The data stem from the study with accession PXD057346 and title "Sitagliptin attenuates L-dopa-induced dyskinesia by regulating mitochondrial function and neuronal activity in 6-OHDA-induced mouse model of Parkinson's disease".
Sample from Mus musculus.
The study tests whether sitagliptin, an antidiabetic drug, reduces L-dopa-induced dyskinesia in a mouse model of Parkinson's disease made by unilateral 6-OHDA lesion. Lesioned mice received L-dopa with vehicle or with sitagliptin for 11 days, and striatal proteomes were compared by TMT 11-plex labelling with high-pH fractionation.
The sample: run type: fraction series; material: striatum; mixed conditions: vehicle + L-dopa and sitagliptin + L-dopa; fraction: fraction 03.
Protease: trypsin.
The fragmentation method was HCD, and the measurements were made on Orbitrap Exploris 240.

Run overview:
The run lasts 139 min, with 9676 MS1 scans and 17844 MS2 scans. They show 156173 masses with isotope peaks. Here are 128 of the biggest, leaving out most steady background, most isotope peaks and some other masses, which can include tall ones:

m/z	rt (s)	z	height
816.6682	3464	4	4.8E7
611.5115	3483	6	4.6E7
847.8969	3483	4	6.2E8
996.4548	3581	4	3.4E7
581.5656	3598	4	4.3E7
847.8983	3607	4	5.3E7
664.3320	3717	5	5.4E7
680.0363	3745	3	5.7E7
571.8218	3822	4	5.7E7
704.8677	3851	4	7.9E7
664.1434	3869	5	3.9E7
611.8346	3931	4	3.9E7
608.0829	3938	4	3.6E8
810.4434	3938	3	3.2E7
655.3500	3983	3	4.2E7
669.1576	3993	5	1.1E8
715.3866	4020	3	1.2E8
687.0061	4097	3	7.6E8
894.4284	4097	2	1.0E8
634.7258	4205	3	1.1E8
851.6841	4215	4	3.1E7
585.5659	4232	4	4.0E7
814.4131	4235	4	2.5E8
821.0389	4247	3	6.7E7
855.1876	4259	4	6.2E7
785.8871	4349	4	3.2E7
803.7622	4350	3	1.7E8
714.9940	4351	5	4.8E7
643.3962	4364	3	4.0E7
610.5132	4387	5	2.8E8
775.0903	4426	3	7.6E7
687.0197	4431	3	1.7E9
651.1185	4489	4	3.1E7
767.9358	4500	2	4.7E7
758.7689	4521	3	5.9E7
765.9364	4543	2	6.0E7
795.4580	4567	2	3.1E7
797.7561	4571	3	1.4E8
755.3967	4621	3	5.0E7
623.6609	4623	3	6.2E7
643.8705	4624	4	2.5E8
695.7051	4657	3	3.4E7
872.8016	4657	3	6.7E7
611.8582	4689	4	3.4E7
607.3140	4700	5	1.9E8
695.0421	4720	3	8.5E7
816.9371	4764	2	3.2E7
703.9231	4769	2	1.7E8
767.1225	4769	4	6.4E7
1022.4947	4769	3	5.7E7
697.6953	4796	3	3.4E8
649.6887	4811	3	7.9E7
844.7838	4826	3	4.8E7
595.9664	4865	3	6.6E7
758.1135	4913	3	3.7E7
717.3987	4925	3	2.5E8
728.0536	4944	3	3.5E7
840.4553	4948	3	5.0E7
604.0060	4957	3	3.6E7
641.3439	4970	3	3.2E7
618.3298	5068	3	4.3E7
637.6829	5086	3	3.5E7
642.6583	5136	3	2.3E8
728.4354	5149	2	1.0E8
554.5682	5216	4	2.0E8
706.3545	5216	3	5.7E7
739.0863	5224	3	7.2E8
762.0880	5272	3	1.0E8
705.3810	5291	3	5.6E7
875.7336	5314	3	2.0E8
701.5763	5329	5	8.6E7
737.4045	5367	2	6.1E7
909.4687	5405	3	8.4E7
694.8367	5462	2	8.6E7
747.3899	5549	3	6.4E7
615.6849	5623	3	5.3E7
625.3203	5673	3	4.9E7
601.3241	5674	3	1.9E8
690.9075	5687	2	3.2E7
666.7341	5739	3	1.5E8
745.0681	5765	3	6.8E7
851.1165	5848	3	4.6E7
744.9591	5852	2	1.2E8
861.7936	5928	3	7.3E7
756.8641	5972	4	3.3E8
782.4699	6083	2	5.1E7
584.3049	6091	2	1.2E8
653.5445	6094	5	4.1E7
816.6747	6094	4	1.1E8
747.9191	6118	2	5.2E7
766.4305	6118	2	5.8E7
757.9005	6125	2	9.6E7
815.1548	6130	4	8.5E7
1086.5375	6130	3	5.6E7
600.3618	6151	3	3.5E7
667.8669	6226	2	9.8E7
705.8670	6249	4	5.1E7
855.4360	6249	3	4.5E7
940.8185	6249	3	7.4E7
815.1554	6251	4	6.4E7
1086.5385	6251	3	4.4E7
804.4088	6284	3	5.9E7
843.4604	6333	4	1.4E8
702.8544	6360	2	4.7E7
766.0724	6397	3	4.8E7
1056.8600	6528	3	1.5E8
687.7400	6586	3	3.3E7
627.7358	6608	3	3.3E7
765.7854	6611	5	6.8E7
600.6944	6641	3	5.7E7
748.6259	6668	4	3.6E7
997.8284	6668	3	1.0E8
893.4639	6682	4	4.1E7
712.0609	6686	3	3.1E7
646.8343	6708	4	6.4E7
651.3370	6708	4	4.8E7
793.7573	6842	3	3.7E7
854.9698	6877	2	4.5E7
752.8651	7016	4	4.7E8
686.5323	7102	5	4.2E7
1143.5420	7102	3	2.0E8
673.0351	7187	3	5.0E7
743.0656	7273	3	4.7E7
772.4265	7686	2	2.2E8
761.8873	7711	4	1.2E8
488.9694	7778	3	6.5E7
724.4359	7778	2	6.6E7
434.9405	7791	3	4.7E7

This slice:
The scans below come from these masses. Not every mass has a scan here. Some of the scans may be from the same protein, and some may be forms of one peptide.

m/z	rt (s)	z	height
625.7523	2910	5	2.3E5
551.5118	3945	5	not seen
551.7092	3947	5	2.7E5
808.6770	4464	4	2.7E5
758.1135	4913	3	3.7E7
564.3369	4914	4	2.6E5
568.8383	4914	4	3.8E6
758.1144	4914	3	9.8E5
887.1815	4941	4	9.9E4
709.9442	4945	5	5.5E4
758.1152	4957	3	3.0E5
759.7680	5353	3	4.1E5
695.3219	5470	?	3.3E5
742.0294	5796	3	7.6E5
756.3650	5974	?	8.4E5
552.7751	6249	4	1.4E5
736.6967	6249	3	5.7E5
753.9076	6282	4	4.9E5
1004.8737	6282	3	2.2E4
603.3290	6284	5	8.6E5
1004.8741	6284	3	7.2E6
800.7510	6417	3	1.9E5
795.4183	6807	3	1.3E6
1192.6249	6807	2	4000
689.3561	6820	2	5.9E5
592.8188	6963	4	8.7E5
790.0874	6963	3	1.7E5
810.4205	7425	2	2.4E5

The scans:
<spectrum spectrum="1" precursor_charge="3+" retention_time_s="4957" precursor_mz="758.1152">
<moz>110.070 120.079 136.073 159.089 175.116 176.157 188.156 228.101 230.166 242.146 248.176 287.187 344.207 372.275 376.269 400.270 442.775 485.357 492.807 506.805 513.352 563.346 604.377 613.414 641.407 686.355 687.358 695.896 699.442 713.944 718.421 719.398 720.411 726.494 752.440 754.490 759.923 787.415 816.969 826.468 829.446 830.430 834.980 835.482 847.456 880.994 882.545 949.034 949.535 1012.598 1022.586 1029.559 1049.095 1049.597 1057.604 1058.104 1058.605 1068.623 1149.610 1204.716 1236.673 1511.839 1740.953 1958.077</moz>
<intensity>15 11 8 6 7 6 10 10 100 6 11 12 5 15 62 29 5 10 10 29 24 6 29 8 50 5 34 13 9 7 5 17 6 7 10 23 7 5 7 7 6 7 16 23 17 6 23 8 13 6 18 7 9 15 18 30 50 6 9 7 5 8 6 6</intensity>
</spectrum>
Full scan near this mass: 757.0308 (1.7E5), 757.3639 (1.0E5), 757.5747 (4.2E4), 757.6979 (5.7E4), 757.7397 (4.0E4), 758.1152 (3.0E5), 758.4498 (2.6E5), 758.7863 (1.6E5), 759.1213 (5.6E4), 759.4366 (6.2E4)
Likeliest peptide: [TMT6plex]-GLLQLQWK[TMT6plex]QDLDK[TMT6plex]
Probability: 0.99
Peak annotations:
376.269	y1
604.377	y3
719.398	y4
847.456	y5
1204.716	y6
695.896	y7^2+
759.923	y8^2+
287.187	b1
400.270	b2
513.352	b3
641.407	b4
754.490	b5
882.545	b6
1068.623	b7
834.980	b10^2+
949.034	b12^2+
829.446	y5-H2O
830.430	y5-NH3
826.468	b10-NH3^2+
372.275	a2
485.357	a3
613.414	a4
726.494	a5
752.440	p-NH3^3+
787.415	int WK[TMT6plex]QD
159.089	immonium W
230.166	intact tag
835.482	b10^2+ M+1
949.535	b12^2+ M+1

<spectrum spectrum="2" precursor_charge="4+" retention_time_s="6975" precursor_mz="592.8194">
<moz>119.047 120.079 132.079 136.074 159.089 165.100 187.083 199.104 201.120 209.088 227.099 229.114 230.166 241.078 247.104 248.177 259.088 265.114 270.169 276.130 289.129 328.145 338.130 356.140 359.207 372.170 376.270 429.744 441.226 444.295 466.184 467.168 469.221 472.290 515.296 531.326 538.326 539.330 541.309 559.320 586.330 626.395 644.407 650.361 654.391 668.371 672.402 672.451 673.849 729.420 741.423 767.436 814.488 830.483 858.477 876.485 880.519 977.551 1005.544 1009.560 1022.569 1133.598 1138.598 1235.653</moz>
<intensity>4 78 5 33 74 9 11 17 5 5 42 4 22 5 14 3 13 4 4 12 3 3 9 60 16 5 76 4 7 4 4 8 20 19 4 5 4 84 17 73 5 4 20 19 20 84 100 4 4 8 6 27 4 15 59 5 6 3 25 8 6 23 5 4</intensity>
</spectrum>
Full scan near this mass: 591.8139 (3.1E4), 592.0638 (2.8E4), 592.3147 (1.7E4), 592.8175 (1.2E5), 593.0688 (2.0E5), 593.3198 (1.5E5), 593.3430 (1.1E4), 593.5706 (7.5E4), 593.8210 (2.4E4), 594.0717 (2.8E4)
Likeliest peptide: [TMT6plex]-EISLWFQPEELVEYK[TMT6plex]
Probability: 0.99
Peak annotations:
376.270	y1
539.330	y2
270.169	y2^2+
668.371	y3
767.436	y4
880.519	y5
1009.560	y6
1138.598	y7
1235.653	y8
359.207	b1
472.290	b2
559.320	b3
672.402	b4
858.477	b5
1005.544	b6
1133.598	b7
650.361	y3-H2O
673.849	y9-NH3^2+
541.309	b3-H2O
654.391	b4-H2O
444.295	a2
531.326	a3
644.407	a4
830.483	a5
977.551	a6
199.104	int PE-CO
201.120	int IS
209.088	int PE-H2O
227.099	int PE
229.114	int VE
241.078	int EE-H2O
259.088	int EE
276.130	int FQ
338.130	int PEE-H2O
356.140	int PEE
372.170	int EEL
469.221	int PEEL
120.079	immonium F
136.074	immonium Y
159.089	immonium W
230.166	intact tag

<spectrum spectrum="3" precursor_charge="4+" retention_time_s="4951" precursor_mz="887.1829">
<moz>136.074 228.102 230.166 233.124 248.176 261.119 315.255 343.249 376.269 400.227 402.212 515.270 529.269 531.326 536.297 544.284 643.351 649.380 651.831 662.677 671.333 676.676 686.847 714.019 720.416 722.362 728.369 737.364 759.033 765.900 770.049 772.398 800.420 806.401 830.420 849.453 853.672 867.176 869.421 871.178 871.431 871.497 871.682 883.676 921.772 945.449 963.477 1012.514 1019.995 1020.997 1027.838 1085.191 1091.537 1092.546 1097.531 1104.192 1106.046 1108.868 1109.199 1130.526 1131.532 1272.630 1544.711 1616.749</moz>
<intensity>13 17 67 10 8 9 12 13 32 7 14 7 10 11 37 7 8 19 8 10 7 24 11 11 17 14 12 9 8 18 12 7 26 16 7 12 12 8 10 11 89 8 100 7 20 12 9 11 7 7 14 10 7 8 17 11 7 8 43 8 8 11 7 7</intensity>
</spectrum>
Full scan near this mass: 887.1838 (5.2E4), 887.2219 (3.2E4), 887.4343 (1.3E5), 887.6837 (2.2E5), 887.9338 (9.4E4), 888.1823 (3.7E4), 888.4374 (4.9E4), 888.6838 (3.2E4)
Likeliest peptide: [TMT6plex]-GDAAVREELMAAVRENNM[Oxidation]APYYEALC[Carbamidomethyl]K[TMT6plex]
Probability: 0.98
Peak annotations:
376.269	y1
536.297	y2
649.380	y3
720.416	y4
849.453	y5
1012.514	y6
1272.630	y8
402.212	b2
544.284	b4
643.351	b5
400.227	b6^2+
529.269	b8^2+
686.847	b11^2+
722.362	b12^2+
1019.995	b17-NH3^2+
871.178	p-CH4SO^4+
136.074	immonium Y
230.166	intact tag

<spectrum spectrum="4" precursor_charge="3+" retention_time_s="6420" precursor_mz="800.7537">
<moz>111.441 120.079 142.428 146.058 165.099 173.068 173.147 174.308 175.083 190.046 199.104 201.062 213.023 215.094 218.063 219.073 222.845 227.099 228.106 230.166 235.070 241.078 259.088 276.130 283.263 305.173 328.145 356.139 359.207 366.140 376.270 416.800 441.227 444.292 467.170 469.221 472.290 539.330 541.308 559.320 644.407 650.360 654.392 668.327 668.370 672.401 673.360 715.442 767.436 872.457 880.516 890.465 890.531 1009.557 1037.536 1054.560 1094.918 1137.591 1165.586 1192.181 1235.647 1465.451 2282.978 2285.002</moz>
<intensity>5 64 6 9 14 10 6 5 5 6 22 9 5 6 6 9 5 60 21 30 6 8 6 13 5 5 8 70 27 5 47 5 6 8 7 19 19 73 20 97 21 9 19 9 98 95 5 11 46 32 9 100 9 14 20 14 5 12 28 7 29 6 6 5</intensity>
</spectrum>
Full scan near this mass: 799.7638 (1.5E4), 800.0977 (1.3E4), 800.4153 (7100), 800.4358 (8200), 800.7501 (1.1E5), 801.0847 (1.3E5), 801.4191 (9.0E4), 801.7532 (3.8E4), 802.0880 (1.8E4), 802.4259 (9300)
Relative to scan 2, this peptide measures about 31.99 Da heavier. Recurring here: scan 2's b4, y1, y2, y3, y4, y5, y6 and y8. Shifted by that mass: scan 2's b5 to 890.465, b6 to 1037.536, b7 to 1165.586.
Likeliest peptide: [TMT6plex]-EISLW[Dioxidation]FQPEELVEYK[TMT6plex]
Probability: 0.90
Peak annotations:
376.270	y1
539.330	y2
668.370	y3
767.436	y4
880.516	y5
1009.557	y6
1235.647	y8
359.207	b1
472.290	b2
559.320	b3
672.401	b4
890.465	b5
1037.536	b6
1165.586	b7
650.360	y3-H2O
541.308	b3-H2O
654.392	b4-H2O
872.457	b5-H2O
444.292	a2
644.407	a4
1137.591	a7
199.104	int PE-CO
227.099	int PE
241.078	int EE-H2O
259.088	int EE
276.130	int FQ
356.139	int PEE
366.140	int W[Dioxidation]F
469.221	int PEEL
120.079	immonium F
230.166	intact tag

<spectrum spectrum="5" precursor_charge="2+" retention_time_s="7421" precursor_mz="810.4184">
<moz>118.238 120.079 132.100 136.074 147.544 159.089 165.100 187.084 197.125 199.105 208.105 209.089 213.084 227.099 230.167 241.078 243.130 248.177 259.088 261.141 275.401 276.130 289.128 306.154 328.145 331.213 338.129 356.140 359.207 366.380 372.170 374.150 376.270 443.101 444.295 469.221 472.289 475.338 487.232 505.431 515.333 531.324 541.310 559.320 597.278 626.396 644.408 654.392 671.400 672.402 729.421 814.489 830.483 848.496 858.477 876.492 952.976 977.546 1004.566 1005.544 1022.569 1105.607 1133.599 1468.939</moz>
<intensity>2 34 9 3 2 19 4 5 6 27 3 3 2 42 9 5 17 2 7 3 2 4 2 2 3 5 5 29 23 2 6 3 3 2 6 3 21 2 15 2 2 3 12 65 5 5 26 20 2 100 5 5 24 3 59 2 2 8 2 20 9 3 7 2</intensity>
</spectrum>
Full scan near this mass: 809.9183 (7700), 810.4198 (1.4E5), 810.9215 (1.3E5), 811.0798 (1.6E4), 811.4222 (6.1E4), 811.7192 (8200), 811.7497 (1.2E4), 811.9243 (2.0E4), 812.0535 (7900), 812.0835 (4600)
Against scan 2, the neutral mass is about 748.43 Da lighter. Recurring here: scan 2's b1, b2, b3, b4, b5, b6 and b7. Moved by the same mass: scan 2's y6 to 261.141 (y2 here), y8 to 487.232 (y4 here).
Likeliest peptide: [TMT6plex]-EISLWFQPEEL
Probability: 0.99
Peak annotations:
132.100	y1
261.141	y2
487.232	y4
359.207	b1
472.289	b2
559.320	b3
672.402	b4
858.477	b5
1005.544	b6
1133.599	b7
243.130	y2-H2O
372.170	y3-H2O
469.221	y4-H2O
597.278	y5-H2O
541.310	b3-H2O
654.392	b4-H2O
331.213	a1
444.295	a2
531.324	a3
644.408	a4
830.483	a5
977.546	a6
1105.607	a7
199.105	int PE-CO
209.089	int PE-H2O
227.099	int PE
241.078	int EE-H2O
259.088	int EE
276.130	int FQ
338.129	int PEE-H2O
356.140	int PEE
120.079	immonium F
159.089	immonium W
230.167	intact tag

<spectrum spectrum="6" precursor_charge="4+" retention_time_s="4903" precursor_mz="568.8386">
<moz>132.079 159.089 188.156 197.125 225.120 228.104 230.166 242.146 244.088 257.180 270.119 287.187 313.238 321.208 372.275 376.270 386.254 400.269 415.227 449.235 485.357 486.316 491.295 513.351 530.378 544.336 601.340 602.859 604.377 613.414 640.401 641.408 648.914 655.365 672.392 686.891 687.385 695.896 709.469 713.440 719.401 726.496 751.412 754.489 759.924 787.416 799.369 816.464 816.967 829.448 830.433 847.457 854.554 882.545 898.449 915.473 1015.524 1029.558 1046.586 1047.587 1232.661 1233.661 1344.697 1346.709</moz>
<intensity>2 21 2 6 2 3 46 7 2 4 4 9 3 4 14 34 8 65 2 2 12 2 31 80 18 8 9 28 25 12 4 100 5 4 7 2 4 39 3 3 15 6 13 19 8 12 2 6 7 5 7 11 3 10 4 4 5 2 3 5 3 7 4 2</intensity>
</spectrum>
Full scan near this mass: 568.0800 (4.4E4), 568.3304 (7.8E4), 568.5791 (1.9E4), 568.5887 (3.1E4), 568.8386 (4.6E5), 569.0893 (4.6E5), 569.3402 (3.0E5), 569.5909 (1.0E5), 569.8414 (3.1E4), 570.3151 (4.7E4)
Same neutral mass as scan 1, at another charge. The peaks in common include scan 1's b5, b6, y1, y3, y4, y5, y7^2+ and y8^2+.
Likeliest peptide: [TMT6plex]-GLLQLQWK[TMT6plex]QDLDK[TMT6plex]
Probability: 0.99
Peak annotations:
376.270	y1
491.295	y2
604.377	y3
719.401	y4
847.457	y5
602.859	y6^2+
695.896	y7^2+
759.924	y8^2+
816.464	y9^2+
287.187	b1
400.269	b2
513.351	b3
641.408	b4
754.489	b5
882.545	b6
713.440	b8^2+
829.448	y5-H2O
830.433	y5-NH3
415.227	y5-H2O^2+
686.891	y7-H2O^2+
687.385	y7-NH3^2+
751.412	y8-NH3^2+
372.275	a2
485.357	a3
613.414	a4
726.496	a5
854.554	a6
242.146	int LQ
244.088	int QD
486.316	int K[TMT6plex]Q
544.336	int WK[TMT6plex]
601.340	int K[TMT6plex]QD
672.392	int QWK[TMT6plex]
787.416	int WK[TMT6plex]QD
159.089	immonium W
230.166	intact tag
816.967	y9^2+ M+1

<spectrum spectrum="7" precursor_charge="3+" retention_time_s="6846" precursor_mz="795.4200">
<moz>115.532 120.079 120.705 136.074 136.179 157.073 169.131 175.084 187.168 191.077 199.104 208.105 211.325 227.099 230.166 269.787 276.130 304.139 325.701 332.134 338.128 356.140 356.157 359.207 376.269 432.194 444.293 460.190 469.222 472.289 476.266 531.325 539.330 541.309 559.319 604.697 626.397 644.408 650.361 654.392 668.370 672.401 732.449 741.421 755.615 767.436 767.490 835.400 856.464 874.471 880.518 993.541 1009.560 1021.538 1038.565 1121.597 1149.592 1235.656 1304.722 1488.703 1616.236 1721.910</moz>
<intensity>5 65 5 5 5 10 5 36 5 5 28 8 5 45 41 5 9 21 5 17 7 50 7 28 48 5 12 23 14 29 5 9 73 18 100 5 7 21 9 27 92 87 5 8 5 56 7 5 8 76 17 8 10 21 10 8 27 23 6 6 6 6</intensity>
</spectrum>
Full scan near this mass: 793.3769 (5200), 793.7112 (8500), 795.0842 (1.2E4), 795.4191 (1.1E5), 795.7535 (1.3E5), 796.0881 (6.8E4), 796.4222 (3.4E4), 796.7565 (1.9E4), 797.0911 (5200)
Relative to scan 2, this peptide measures about 15.99 Da heavier. The peaks in common include that scan's b4, y1, y2, y3, y4, y5, y6 and y8. Moved by the same mass: scan 2's b5 to 874.471, b6 to 1021.538, b7 to 1149.592.
Likeliest peptide: [TMT6plex]-EISLW[Oxidation]FQPEELVEYK[TMT6plex]
Probability: 0.90
Peak annotations:
376.269	y1
539.330	y2
668.370	y3
767.436	y4
880.518	y5
1009.560	y6
1235.656	y8
359.207	b1
472.289	b2
559.319	b3
672.401	b4
874.471	b5
1021.538	b6
1149.592	b7
650.361	y3-H2O
541.309	b3-H2O
654.392	b4-H2O
856.464	b5-H2O
444.293	a2
531.325	a3
644.408	a4
993.541	a6
1121.597	a7
199.104	int PE-CO
227.099	int PE
276.130	int FQ
338.128	int PEE-H2O
356.140	int PEE
469.222	int PEEL
120.079	immonium F
136.074	immonium Y
230.166	intact tag

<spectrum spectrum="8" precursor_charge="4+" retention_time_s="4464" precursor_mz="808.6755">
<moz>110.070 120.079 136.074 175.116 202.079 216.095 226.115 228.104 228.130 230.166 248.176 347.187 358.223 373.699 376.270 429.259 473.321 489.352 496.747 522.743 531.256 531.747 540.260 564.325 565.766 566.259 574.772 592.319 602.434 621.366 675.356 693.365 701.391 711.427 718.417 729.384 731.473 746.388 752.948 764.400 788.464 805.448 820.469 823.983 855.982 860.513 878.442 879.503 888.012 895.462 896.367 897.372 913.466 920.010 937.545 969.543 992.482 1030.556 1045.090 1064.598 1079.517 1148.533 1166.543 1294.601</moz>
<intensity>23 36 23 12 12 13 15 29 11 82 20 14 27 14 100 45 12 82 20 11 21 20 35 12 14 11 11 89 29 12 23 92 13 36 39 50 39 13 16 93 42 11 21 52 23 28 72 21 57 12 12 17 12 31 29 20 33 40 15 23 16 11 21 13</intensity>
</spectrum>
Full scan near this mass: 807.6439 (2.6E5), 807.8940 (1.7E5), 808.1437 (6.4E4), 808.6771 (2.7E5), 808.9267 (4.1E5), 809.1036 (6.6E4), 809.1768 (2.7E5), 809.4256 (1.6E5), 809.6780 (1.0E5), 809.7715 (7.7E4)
Likeliest peptide: [TMT6plex]-QAYTANNSSQVQAAM[Oxidation]K[TMT6plex]GFEEIIK[TMT6plex]
Probability: 0.99
Peak annotations:
376.270	y1
489.352	y2
602.434	y3
731.473	y4
860.513	y5
1064.598	y7
711.427	y8^2+
820.469	y10^2+
855.982	y11^2+
920.010	y12^2+
969.543	y13^2+
358.223	b1
429.259	b2
592.319	b3
693.365	b4
764.400	b5
878.442	b6
992.482	b7
1079.517	b8
1166.543	b9
1294.601	b10
788.464	y10-CH4SO^2+
823.983	y11-CH4SO^2+
888.012	y12-CH4SO^2+
937.545	y13-CH4SO^2+
675.356	b4-H2O
746.388	b5-H2O
1148.533	b9-H2O
564.325	a3
202.079	int NS
216.095	int SQ
228.130	int QV
120.079	immonium F
136.074	immonium Y
230.166	intact tag

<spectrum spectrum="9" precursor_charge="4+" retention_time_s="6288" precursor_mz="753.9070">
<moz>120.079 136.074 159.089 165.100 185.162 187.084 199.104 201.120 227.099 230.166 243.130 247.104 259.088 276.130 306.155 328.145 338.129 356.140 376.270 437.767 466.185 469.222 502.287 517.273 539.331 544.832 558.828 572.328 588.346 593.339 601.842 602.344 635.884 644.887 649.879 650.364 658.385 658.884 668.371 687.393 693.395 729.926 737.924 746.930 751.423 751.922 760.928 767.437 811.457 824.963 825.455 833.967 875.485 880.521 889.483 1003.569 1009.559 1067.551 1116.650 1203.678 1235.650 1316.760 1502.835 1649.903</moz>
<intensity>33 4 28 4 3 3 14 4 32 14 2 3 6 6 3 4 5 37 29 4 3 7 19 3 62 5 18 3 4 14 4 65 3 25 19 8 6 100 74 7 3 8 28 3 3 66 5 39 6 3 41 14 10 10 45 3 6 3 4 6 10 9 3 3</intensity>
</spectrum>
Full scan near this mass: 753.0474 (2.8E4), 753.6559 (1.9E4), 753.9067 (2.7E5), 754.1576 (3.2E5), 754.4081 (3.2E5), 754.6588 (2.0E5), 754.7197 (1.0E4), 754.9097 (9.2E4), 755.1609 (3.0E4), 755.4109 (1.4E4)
Relative to scan 2, the neutral mass is about 644.35 Da heavier. Shared peaks include scan 2's y1, y2, y3, y4, y5, y6 and y8. Shifted by that mass: scan 2's b1 to 1003.569 (b5 here), b2 to 1116.650 (b6 here), b3 to 1203.678 (b7 here), b4 to 1316.760 (b8 here), b5 to 1502.835 (b9 here).
Likeliest peptide: [TMT6plex]-SAEK[TMT6plex]EISLWFQPEELVEYK[TMT6plex]
Probability: 0.99
Peak annotations:
376.270	y1
539.331	y2
668.371	y3
767.437	y4
880.521	y5
1009.559	y6
1235.650	y8
517.273	b3
437.767	b4^2+
1003.569	b5
502.287	b5^2+
1116.650	b6
558.828	b6^2+
1203.678	b7
602.344	b7^2+
1316.760	b8
658.884	b8^2+
1502.835	b9
751.922	b9^2+
1649.903	b10
825.455	b10^2+
889.483	b11^2+
650.364	y3-H2O
593.339	b7-H2O^2+
649.879	b8-H2O^2+
199.104	int PE-CO
201.120	int IS
227.099	int PE
243.130	int EI
259.088	int EE
276.130	int FQ
338.129	int PEE-H2O
356.140	int PEE
469.222	int PEEL
120.079	immonium F
136.074	immonium Y
159.089	immonium W
230.166	intact tag

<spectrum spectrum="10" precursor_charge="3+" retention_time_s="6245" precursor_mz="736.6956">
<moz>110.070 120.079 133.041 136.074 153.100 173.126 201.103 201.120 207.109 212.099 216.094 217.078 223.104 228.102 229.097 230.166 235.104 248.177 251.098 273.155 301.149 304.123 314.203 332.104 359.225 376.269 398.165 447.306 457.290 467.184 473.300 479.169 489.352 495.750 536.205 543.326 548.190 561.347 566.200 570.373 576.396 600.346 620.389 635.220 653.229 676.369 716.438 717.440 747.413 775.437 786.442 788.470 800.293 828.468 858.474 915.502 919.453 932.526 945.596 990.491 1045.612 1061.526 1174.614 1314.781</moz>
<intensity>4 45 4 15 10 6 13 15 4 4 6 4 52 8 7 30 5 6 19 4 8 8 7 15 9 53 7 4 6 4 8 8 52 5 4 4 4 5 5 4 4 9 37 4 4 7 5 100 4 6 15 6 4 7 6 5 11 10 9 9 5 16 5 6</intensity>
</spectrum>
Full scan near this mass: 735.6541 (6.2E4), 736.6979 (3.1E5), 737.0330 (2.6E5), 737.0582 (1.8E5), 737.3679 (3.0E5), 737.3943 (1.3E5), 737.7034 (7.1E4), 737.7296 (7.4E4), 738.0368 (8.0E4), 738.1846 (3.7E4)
Likeliest peptide: SYFSSFTDDIISQPMLK[TMT6plex]
Probability: 0.99
Peak annotations:
376.269	y1
489.352	y2
620.389	y3
717.440	y4
359.225	y4^2+
932.526	y6
1045.612	y7
251.098	b2
398.165	b3
828.468	y5-NH3
915.502	y6-NH3
467.184	b4-H2O
223.104	a2
173.126	int IS-CO
201.103	int PM-CO
201.120	int IS
207.109	int FS-CO
216.094	int SQ
217.078	int TD
229.097	int PM
235.104	int FS
314.203	int IIS
332.104	int TDD
479.169	int FTDD
120.079	immonium F
136.074	immonium Y
230.166	intact tag

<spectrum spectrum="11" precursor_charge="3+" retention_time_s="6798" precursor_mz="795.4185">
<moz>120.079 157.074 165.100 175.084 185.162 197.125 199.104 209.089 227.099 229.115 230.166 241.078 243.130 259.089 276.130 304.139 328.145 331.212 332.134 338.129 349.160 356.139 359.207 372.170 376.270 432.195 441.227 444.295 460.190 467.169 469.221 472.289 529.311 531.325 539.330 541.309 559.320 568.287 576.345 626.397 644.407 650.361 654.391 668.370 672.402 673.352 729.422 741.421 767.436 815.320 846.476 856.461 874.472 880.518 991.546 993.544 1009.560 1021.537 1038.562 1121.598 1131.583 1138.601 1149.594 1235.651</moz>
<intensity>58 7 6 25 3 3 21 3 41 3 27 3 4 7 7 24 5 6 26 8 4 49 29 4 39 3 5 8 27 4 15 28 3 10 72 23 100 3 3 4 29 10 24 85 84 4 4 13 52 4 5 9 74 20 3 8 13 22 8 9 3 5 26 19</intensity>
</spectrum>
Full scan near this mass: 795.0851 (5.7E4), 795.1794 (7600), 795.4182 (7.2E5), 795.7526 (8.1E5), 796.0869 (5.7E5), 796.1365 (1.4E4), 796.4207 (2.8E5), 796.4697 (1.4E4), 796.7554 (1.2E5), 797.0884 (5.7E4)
The same precursor as scan 7. Recurring here: that scan's b7, y1, y2, y3, y4, y5, y6 and y8.
Likeliest peptide: [TMT6plex]-EISLW[Oxidation]FQPEELVEYK[TMT6plex]
Probability: 0.90
Peak annotations:
376.270	y1
539.330	y2
668.370	y3
767.436	y4
880.518	y5
1009.560	y6
1138.601	y7
1235.651	y8
359.207	b1
472.289	b2
559.320	b3
672.402	b4
874.472	b5
1021.537	b6
1149.594	b7
650.361	y3-H2O
991.546	y6-H2O
673.352	y9-H2O^2+
541.309	b3-H2O
654.391	b4-H2O
856.461	b5-H2O
1131.583	b7-H2O
331.212	a1
444.295	a2
531.325	a3
644.407	a4
846.476	a5
993.544	a6
1121.598	a7
199.104	int PE-CO
209.089	int PE-H2O
227.099	int PE
229.115	int VE
241.078	int EE-H2O
243.130	int EL
259.089	int EE
276.130	int FQ
338.129	int PEE-H2O
356.139	int PEE
372.170	int EEL
469.221	int PEEL
568.287	int PEELV
120.079	immonium F
230.166	intact tag

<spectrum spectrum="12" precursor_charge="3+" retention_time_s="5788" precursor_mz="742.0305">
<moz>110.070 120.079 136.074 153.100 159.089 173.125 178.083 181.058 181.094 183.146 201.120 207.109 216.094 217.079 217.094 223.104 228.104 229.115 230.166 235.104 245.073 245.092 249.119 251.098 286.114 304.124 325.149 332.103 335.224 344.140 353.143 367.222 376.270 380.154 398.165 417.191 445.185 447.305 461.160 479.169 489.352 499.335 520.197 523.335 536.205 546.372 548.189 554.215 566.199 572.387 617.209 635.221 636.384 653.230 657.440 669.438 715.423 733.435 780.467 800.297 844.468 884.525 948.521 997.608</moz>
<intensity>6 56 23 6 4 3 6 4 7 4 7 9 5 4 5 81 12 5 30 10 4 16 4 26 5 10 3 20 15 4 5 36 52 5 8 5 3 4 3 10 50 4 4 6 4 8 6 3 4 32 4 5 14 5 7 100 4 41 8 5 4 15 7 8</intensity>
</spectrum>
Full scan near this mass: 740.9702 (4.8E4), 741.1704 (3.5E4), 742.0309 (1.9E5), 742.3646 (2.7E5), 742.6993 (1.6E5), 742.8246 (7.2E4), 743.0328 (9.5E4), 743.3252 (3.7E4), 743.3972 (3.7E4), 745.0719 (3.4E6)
Compared with scan 10, the neutral mass is about 16.00 Da heavier. Shared peaks include that scan's b2, b3, y1 and y2. Moved by the same mass, divided by the ion's charge: scan 10's y3 to 636.384, y4 to 733.435, y4^2+ to 367.222, y6 to 948.521.
Likeliest peptide: SYFSSFTDDIISQPM[Oxidation]LK[TMT6plex]
Probability: 0.90
Peak annotations:
376.270	y1
489.352	y2
636.384	y3
733.435	y4
367.222	y4^2+
948.521	y6
251.098	b2
398.165	b3
572.387	y3-CH4SO
669.438	y4-CH4SO
715.423	y4-H2O
335.224	y4-CH4SO^2+
844.468	y5-NH3
884.525	y6-CH4SO
997.608	y7-CH4SO
380.154	b3-H2O
554.215	b5-H2O
223.104	a2
173.125	int IS-CO
201.120	int IS
207.109	int FS-CO
216.094	int SQ
217.079	int TD
217.094	int FS-H2O
229.115	int DI
235.104	int FS
245.092	int PM[Oxidation]
249.119	int FT
332.103	int TDD
344.140	int DDI
445.185	int TDDI
479.169	int FTDD
120.079	immonium F
136.074	immonium Y
230.166	intact tag

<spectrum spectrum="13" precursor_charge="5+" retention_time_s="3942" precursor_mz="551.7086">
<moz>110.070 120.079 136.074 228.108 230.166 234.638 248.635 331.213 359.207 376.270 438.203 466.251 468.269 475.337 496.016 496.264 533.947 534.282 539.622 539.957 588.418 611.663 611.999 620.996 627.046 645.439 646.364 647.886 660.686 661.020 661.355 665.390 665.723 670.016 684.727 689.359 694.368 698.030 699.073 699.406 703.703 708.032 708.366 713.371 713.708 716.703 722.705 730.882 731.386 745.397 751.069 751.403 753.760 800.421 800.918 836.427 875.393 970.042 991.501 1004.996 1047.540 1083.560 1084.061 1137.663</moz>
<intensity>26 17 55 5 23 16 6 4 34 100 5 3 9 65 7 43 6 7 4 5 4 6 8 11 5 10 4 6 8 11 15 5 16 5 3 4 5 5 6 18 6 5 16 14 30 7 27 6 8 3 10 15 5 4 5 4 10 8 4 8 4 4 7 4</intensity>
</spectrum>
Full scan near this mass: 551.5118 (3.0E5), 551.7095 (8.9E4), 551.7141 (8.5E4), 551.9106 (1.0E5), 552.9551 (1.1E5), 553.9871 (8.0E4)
Likeliest peptide: [TMT6plex]-EHYTDLK[TMT6plex]DRPFFTGLVK[TMT6plex] selected as M+1
Probability: 0.85
Peak annotations:
376.270	y1
475.337	y2
588.418	y3
645.439	y4
1137.663	y8
627.046	y12^3+
665.390	y13^3+
699.073	y14^3+
359.207	b1
496.264	b2
248.635	b2^2+
875.393	b5
438.203	b5^2+
730.882	b8^2+
539.622	b9^3+
620.996	b11^3+
670.016	b12^3+
703.703	b13^3+
1083.560	b14^2+
722.705	b14^3+
800.421	b9-NH3^2+
331.213	a1
468.269	a2
110.070	immonium H
120.079	immonium F
136.074	immonium Y
230.166	intact tag
539.957	b9^3+ M+1
665.723	y13^3+ M+1
699.406	y14^3+ M+1
731.386	b8^2+ M+1
800.918	b9-NH3^2+ M+1
1084.061	b14^2+ M+1

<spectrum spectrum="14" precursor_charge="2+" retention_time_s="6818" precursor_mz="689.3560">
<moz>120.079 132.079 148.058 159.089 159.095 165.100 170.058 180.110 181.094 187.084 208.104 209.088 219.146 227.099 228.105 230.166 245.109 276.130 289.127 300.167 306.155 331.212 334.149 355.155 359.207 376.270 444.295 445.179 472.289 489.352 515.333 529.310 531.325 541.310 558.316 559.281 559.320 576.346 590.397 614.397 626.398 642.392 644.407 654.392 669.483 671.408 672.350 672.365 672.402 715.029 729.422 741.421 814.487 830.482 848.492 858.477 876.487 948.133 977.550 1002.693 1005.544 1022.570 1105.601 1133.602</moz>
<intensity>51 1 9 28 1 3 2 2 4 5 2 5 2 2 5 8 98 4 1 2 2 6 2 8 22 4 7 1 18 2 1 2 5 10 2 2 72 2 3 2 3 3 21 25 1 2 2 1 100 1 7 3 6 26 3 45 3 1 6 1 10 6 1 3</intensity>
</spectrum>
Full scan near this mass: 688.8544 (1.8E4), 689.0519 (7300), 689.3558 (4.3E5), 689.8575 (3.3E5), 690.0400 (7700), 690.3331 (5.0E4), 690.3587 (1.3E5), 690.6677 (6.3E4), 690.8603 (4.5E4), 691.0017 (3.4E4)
Compared with scan 5, this peptide measures about 242.12 Da lighter. Recurring here: scan 5's b1, b2, b3, b4, b5, b6 and b7. Shifted by that mass: that scan's y4 to 245.109 (y2 here).
Likeliest peptide: [TMT6plex]-EISLWFQPE
Probability: 0.99
Peak annotations:
148.058	y1
245.109	y2
359.207	b1
472.289	b2
559.320	b3
672.402	b4
858.477	b5
1005.544	b6
1133.602	b7
227.099	y2-H2O
355.155	y3-H2O
541.310	b3-H2O
654.392	b4-H2O
331.212	a1
444.295	a2
531.325	a3
644.407	a4
830.482	a5
977.550	a6
1105.601	a7
276.130	int FQ
300.167	int LW
306.155	int WF-CO
334.149	int WF
120.079	immonium F
159.089	immonium W
230.166	intact tag

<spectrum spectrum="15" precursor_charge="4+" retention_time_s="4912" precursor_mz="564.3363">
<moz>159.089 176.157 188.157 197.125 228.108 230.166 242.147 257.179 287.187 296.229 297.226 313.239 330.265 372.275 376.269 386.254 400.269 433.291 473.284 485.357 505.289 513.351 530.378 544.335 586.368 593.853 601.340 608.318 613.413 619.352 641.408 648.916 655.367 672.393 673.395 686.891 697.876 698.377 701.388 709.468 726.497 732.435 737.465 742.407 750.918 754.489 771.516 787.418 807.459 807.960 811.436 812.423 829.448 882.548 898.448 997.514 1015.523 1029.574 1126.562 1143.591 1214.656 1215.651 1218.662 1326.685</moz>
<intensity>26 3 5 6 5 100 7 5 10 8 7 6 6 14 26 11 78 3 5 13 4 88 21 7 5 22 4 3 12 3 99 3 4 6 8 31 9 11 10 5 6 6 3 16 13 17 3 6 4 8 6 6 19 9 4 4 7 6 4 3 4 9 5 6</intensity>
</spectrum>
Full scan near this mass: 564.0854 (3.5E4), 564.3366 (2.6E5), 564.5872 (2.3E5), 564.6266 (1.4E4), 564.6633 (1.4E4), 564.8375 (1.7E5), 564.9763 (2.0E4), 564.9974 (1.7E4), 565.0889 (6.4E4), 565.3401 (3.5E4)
Relative to scan 1, this peptide measures about 18.01 Da lighter. Shared peaks include scan 1's b1, b2, b3, b4, b5, b6 and y1. Shifted by that mass, divided by the ion's charge: scan 1's y3 to 586.368, y4 to 701.388, y5 to 829.448, y7^2+ to 686.891, y8^2+ to 750.918.
Likeliest peptide: [TMT6plex]-GLLQLQWK[TMT6plex]QDLD[Dehydrated]K[TMT6plex]
Probability: 0.85
Peak annotations:
376.269	y1
473.284	y2
586.368	y3
701.388	y4
829.448	y5
593.853	y6^2+
686.891	y7^2+
750.918	y8^2+
807.459	y9^2+
287.187	b1
400.269	b2
513.351	b3
641.408	b4
754.489	b5
882.548	b6
811.436	y5-H2O
812.423	y5-NH3
742.407	y8-NH3^2+
737.465	b5-NH3
372.275	a2
485.357	a3
613.413	a4
726.497	a5
242.147	int LQ
544.335	int WK[TMT6plex]
601.340	int K[TMT6plex]QD
672.393	int QWK[TMT6plex]
787.418	int WK[TMT6plex]QD
159.089	immonium W
230.166	intact tag

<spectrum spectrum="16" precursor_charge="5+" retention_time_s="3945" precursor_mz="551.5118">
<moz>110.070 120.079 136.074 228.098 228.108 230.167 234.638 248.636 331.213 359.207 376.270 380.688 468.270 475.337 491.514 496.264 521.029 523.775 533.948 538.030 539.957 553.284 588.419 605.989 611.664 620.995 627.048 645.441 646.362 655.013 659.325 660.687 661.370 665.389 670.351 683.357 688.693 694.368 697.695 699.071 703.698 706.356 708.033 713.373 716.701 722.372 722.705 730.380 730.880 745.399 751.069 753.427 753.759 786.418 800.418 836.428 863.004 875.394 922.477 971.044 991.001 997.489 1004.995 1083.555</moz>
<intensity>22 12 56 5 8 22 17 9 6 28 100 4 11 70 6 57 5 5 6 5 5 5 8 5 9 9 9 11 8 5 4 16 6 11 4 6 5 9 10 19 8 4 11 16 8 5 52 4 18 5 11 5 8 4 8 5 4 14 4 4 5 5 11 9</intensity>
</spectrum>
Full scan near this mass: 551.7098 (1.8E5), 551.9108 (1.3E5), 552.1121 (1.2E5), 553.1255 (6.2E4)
Likeliest peptide: [TMT6plex]-EHYTDLK[TMT6plex]DRPFFTGLVK[TMT6plex]
Probability: 0.99
Peak annotations:
376.270	y1
475.337	y2
588.419	y3
645.441	y4
627.048	y12^3+
665.389	y13^3+
699.071	y14^3+
753.427	y15^3+
359.207	b1
496.264	b2
248.636	b2^2+
659.325	b3
380.688	b4^2+
875.394	b5
730.880	b8^2+
620.995	b11^3+
703.698	b13^3+
1083.555	b14^2+
722.705	b14^3+
722.372	b8-NH3^2+
800.418	b9-NH3^2+
922.477	b11-NH3^2+
331.213	a1
468.270	a2
110.070	immonium H
120.079	immonium F
136.074	immonium Y
230.167	intact tag
753.759	y15^3+ M+1

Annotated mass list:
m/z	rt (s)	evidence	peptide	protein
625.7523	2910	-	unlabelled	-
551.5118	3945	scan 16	[TMT6plex]-EHYTDLK[TMT6plex]DRPFFTGLVK[TMT6plex]	Nme1
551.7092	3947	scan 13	[TMT6plex]-EHYTDLK[TMT6plex]DRPFFTGLVK[TMT6plex] selected as M+1	Nme1
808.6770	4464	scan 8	[TMT6plex]-QAYTANNSSQVQAAM[Oxidation]K[TMT6plex]GFEEIIK[TMT6plex]	Tomm70
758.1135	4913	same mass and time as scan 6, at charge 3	[TMT6plex]-GLLQLQWK[TMT6plex]QDLDK[TMT6plex]	Tomm70
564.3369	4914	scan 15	[TMT6plex]-GLLQLQWK[TMT6plex]QDLD[Dehydrated]K[TMT6plex]	Tomm70
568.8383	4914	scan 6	[TMT6plex]-GLLQLQWK[TMT6plex]QDLDK[TMT6plex]	Tomm70
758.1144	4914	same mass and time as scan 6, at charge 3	[TMT6plex]-GLLQLQWK[TMT6plex]QDLDK[TMT6plex]	Tomm70
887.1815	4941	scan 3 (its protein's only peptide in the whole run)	[TMT6plex]-GDAAVREELMAAVRENNM[Oxidation]APYYEALC[Carbamidomethyl]K[TMT6plex]	Psmd6 (rests on one peptide)
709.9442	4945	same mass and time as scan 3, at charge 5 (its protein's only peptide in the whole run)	[TMT6plex]-GDAAVREELMAAVRENNM[Oxidation]APYYEALC[Carbamidomethyl]K[TMT6plex]	Psmd6 (rests on one peptide)
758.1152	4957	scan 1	[TMT6plex]-GLLQLQWK[TMT6plex]QDLDK[TMT6plex]	Tomm70
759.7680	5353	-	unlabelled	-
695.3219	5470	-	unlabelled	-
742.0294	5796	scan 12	SYFSSFTDDIISQPM[Oxidation]LK[TMT6plex]	Tomm70
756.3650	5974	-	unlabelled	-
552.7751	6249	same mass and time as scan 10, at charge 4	SYFSSFTDDIISQPMLK[TMT6plex]	Tomm70
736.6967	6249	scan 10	SYFSSFTDDIISQPMLK[TMT6plex]	Tomm70
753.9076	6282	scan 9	[TMT6plex]-SAEK[TMT6plex]EISLWFQPEELVEYK[TMT6plex]	Nme1
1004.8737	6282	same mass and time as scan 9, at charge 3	[TMT6plex]-SAEK[TMT6plex]EISLWFQPEELVEYK[TMT6plex]	Nme1
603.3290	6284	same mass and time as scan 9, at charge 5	[TMT6plex]-SAEK[TMT6plex]EISLWFQPEELVEYK[TMT6plex]	Nme1
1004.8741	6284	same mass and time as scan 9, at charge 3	[TMT6plex]-SAEK[TMT6plex]EISLWFQPEELVEYK[TMT6plex]	Nme1
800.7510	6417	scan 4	[TMT6plex]-EISLW[Dioxidation]FQPEELVEYK[TMT6plex]	Nme1
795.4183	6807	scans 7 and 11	[TMT6plex]-EISLW[Oxidation]FQPEELVEYK[TMT6plex]	Nme1
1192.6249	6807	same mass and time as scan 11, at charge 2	[TMT6plex]-EISLW[Oxidation]FQPEELVEYK[TMT6plex]	Nme1
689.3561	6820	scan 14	[TMT6plex]-EISLWFQPE	Nme1
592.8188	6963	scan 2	[TMT6plex]-EISLWFQPEELVEYK[TMT6plex]	Nme1
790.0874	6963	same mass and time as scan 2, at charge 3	[TMT6plex]-EISLWFQPEELVEYK[TMT6plex]	Nme1
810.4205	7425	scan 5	[TMT6plex]-EISLWFQPEEL	Nme1

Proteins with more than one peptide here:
- Scans 1, 6, 8, 10, 12 and 15: 3 peptides of Mitochondrial import receptor subunit TOM70 (Tomm70, Q9CZW5). These scans cover residues 262-278, 451-473 and 520-532 of its 611 residues.
- Scans 2, 4, 5, 7, 9, 11, 13, 14 and 16: 5 peptides of Nucleoside diphosphate kinase A (Nme1, P15532). These scans cover residues 50-66 and 125-143 of its 152 residues.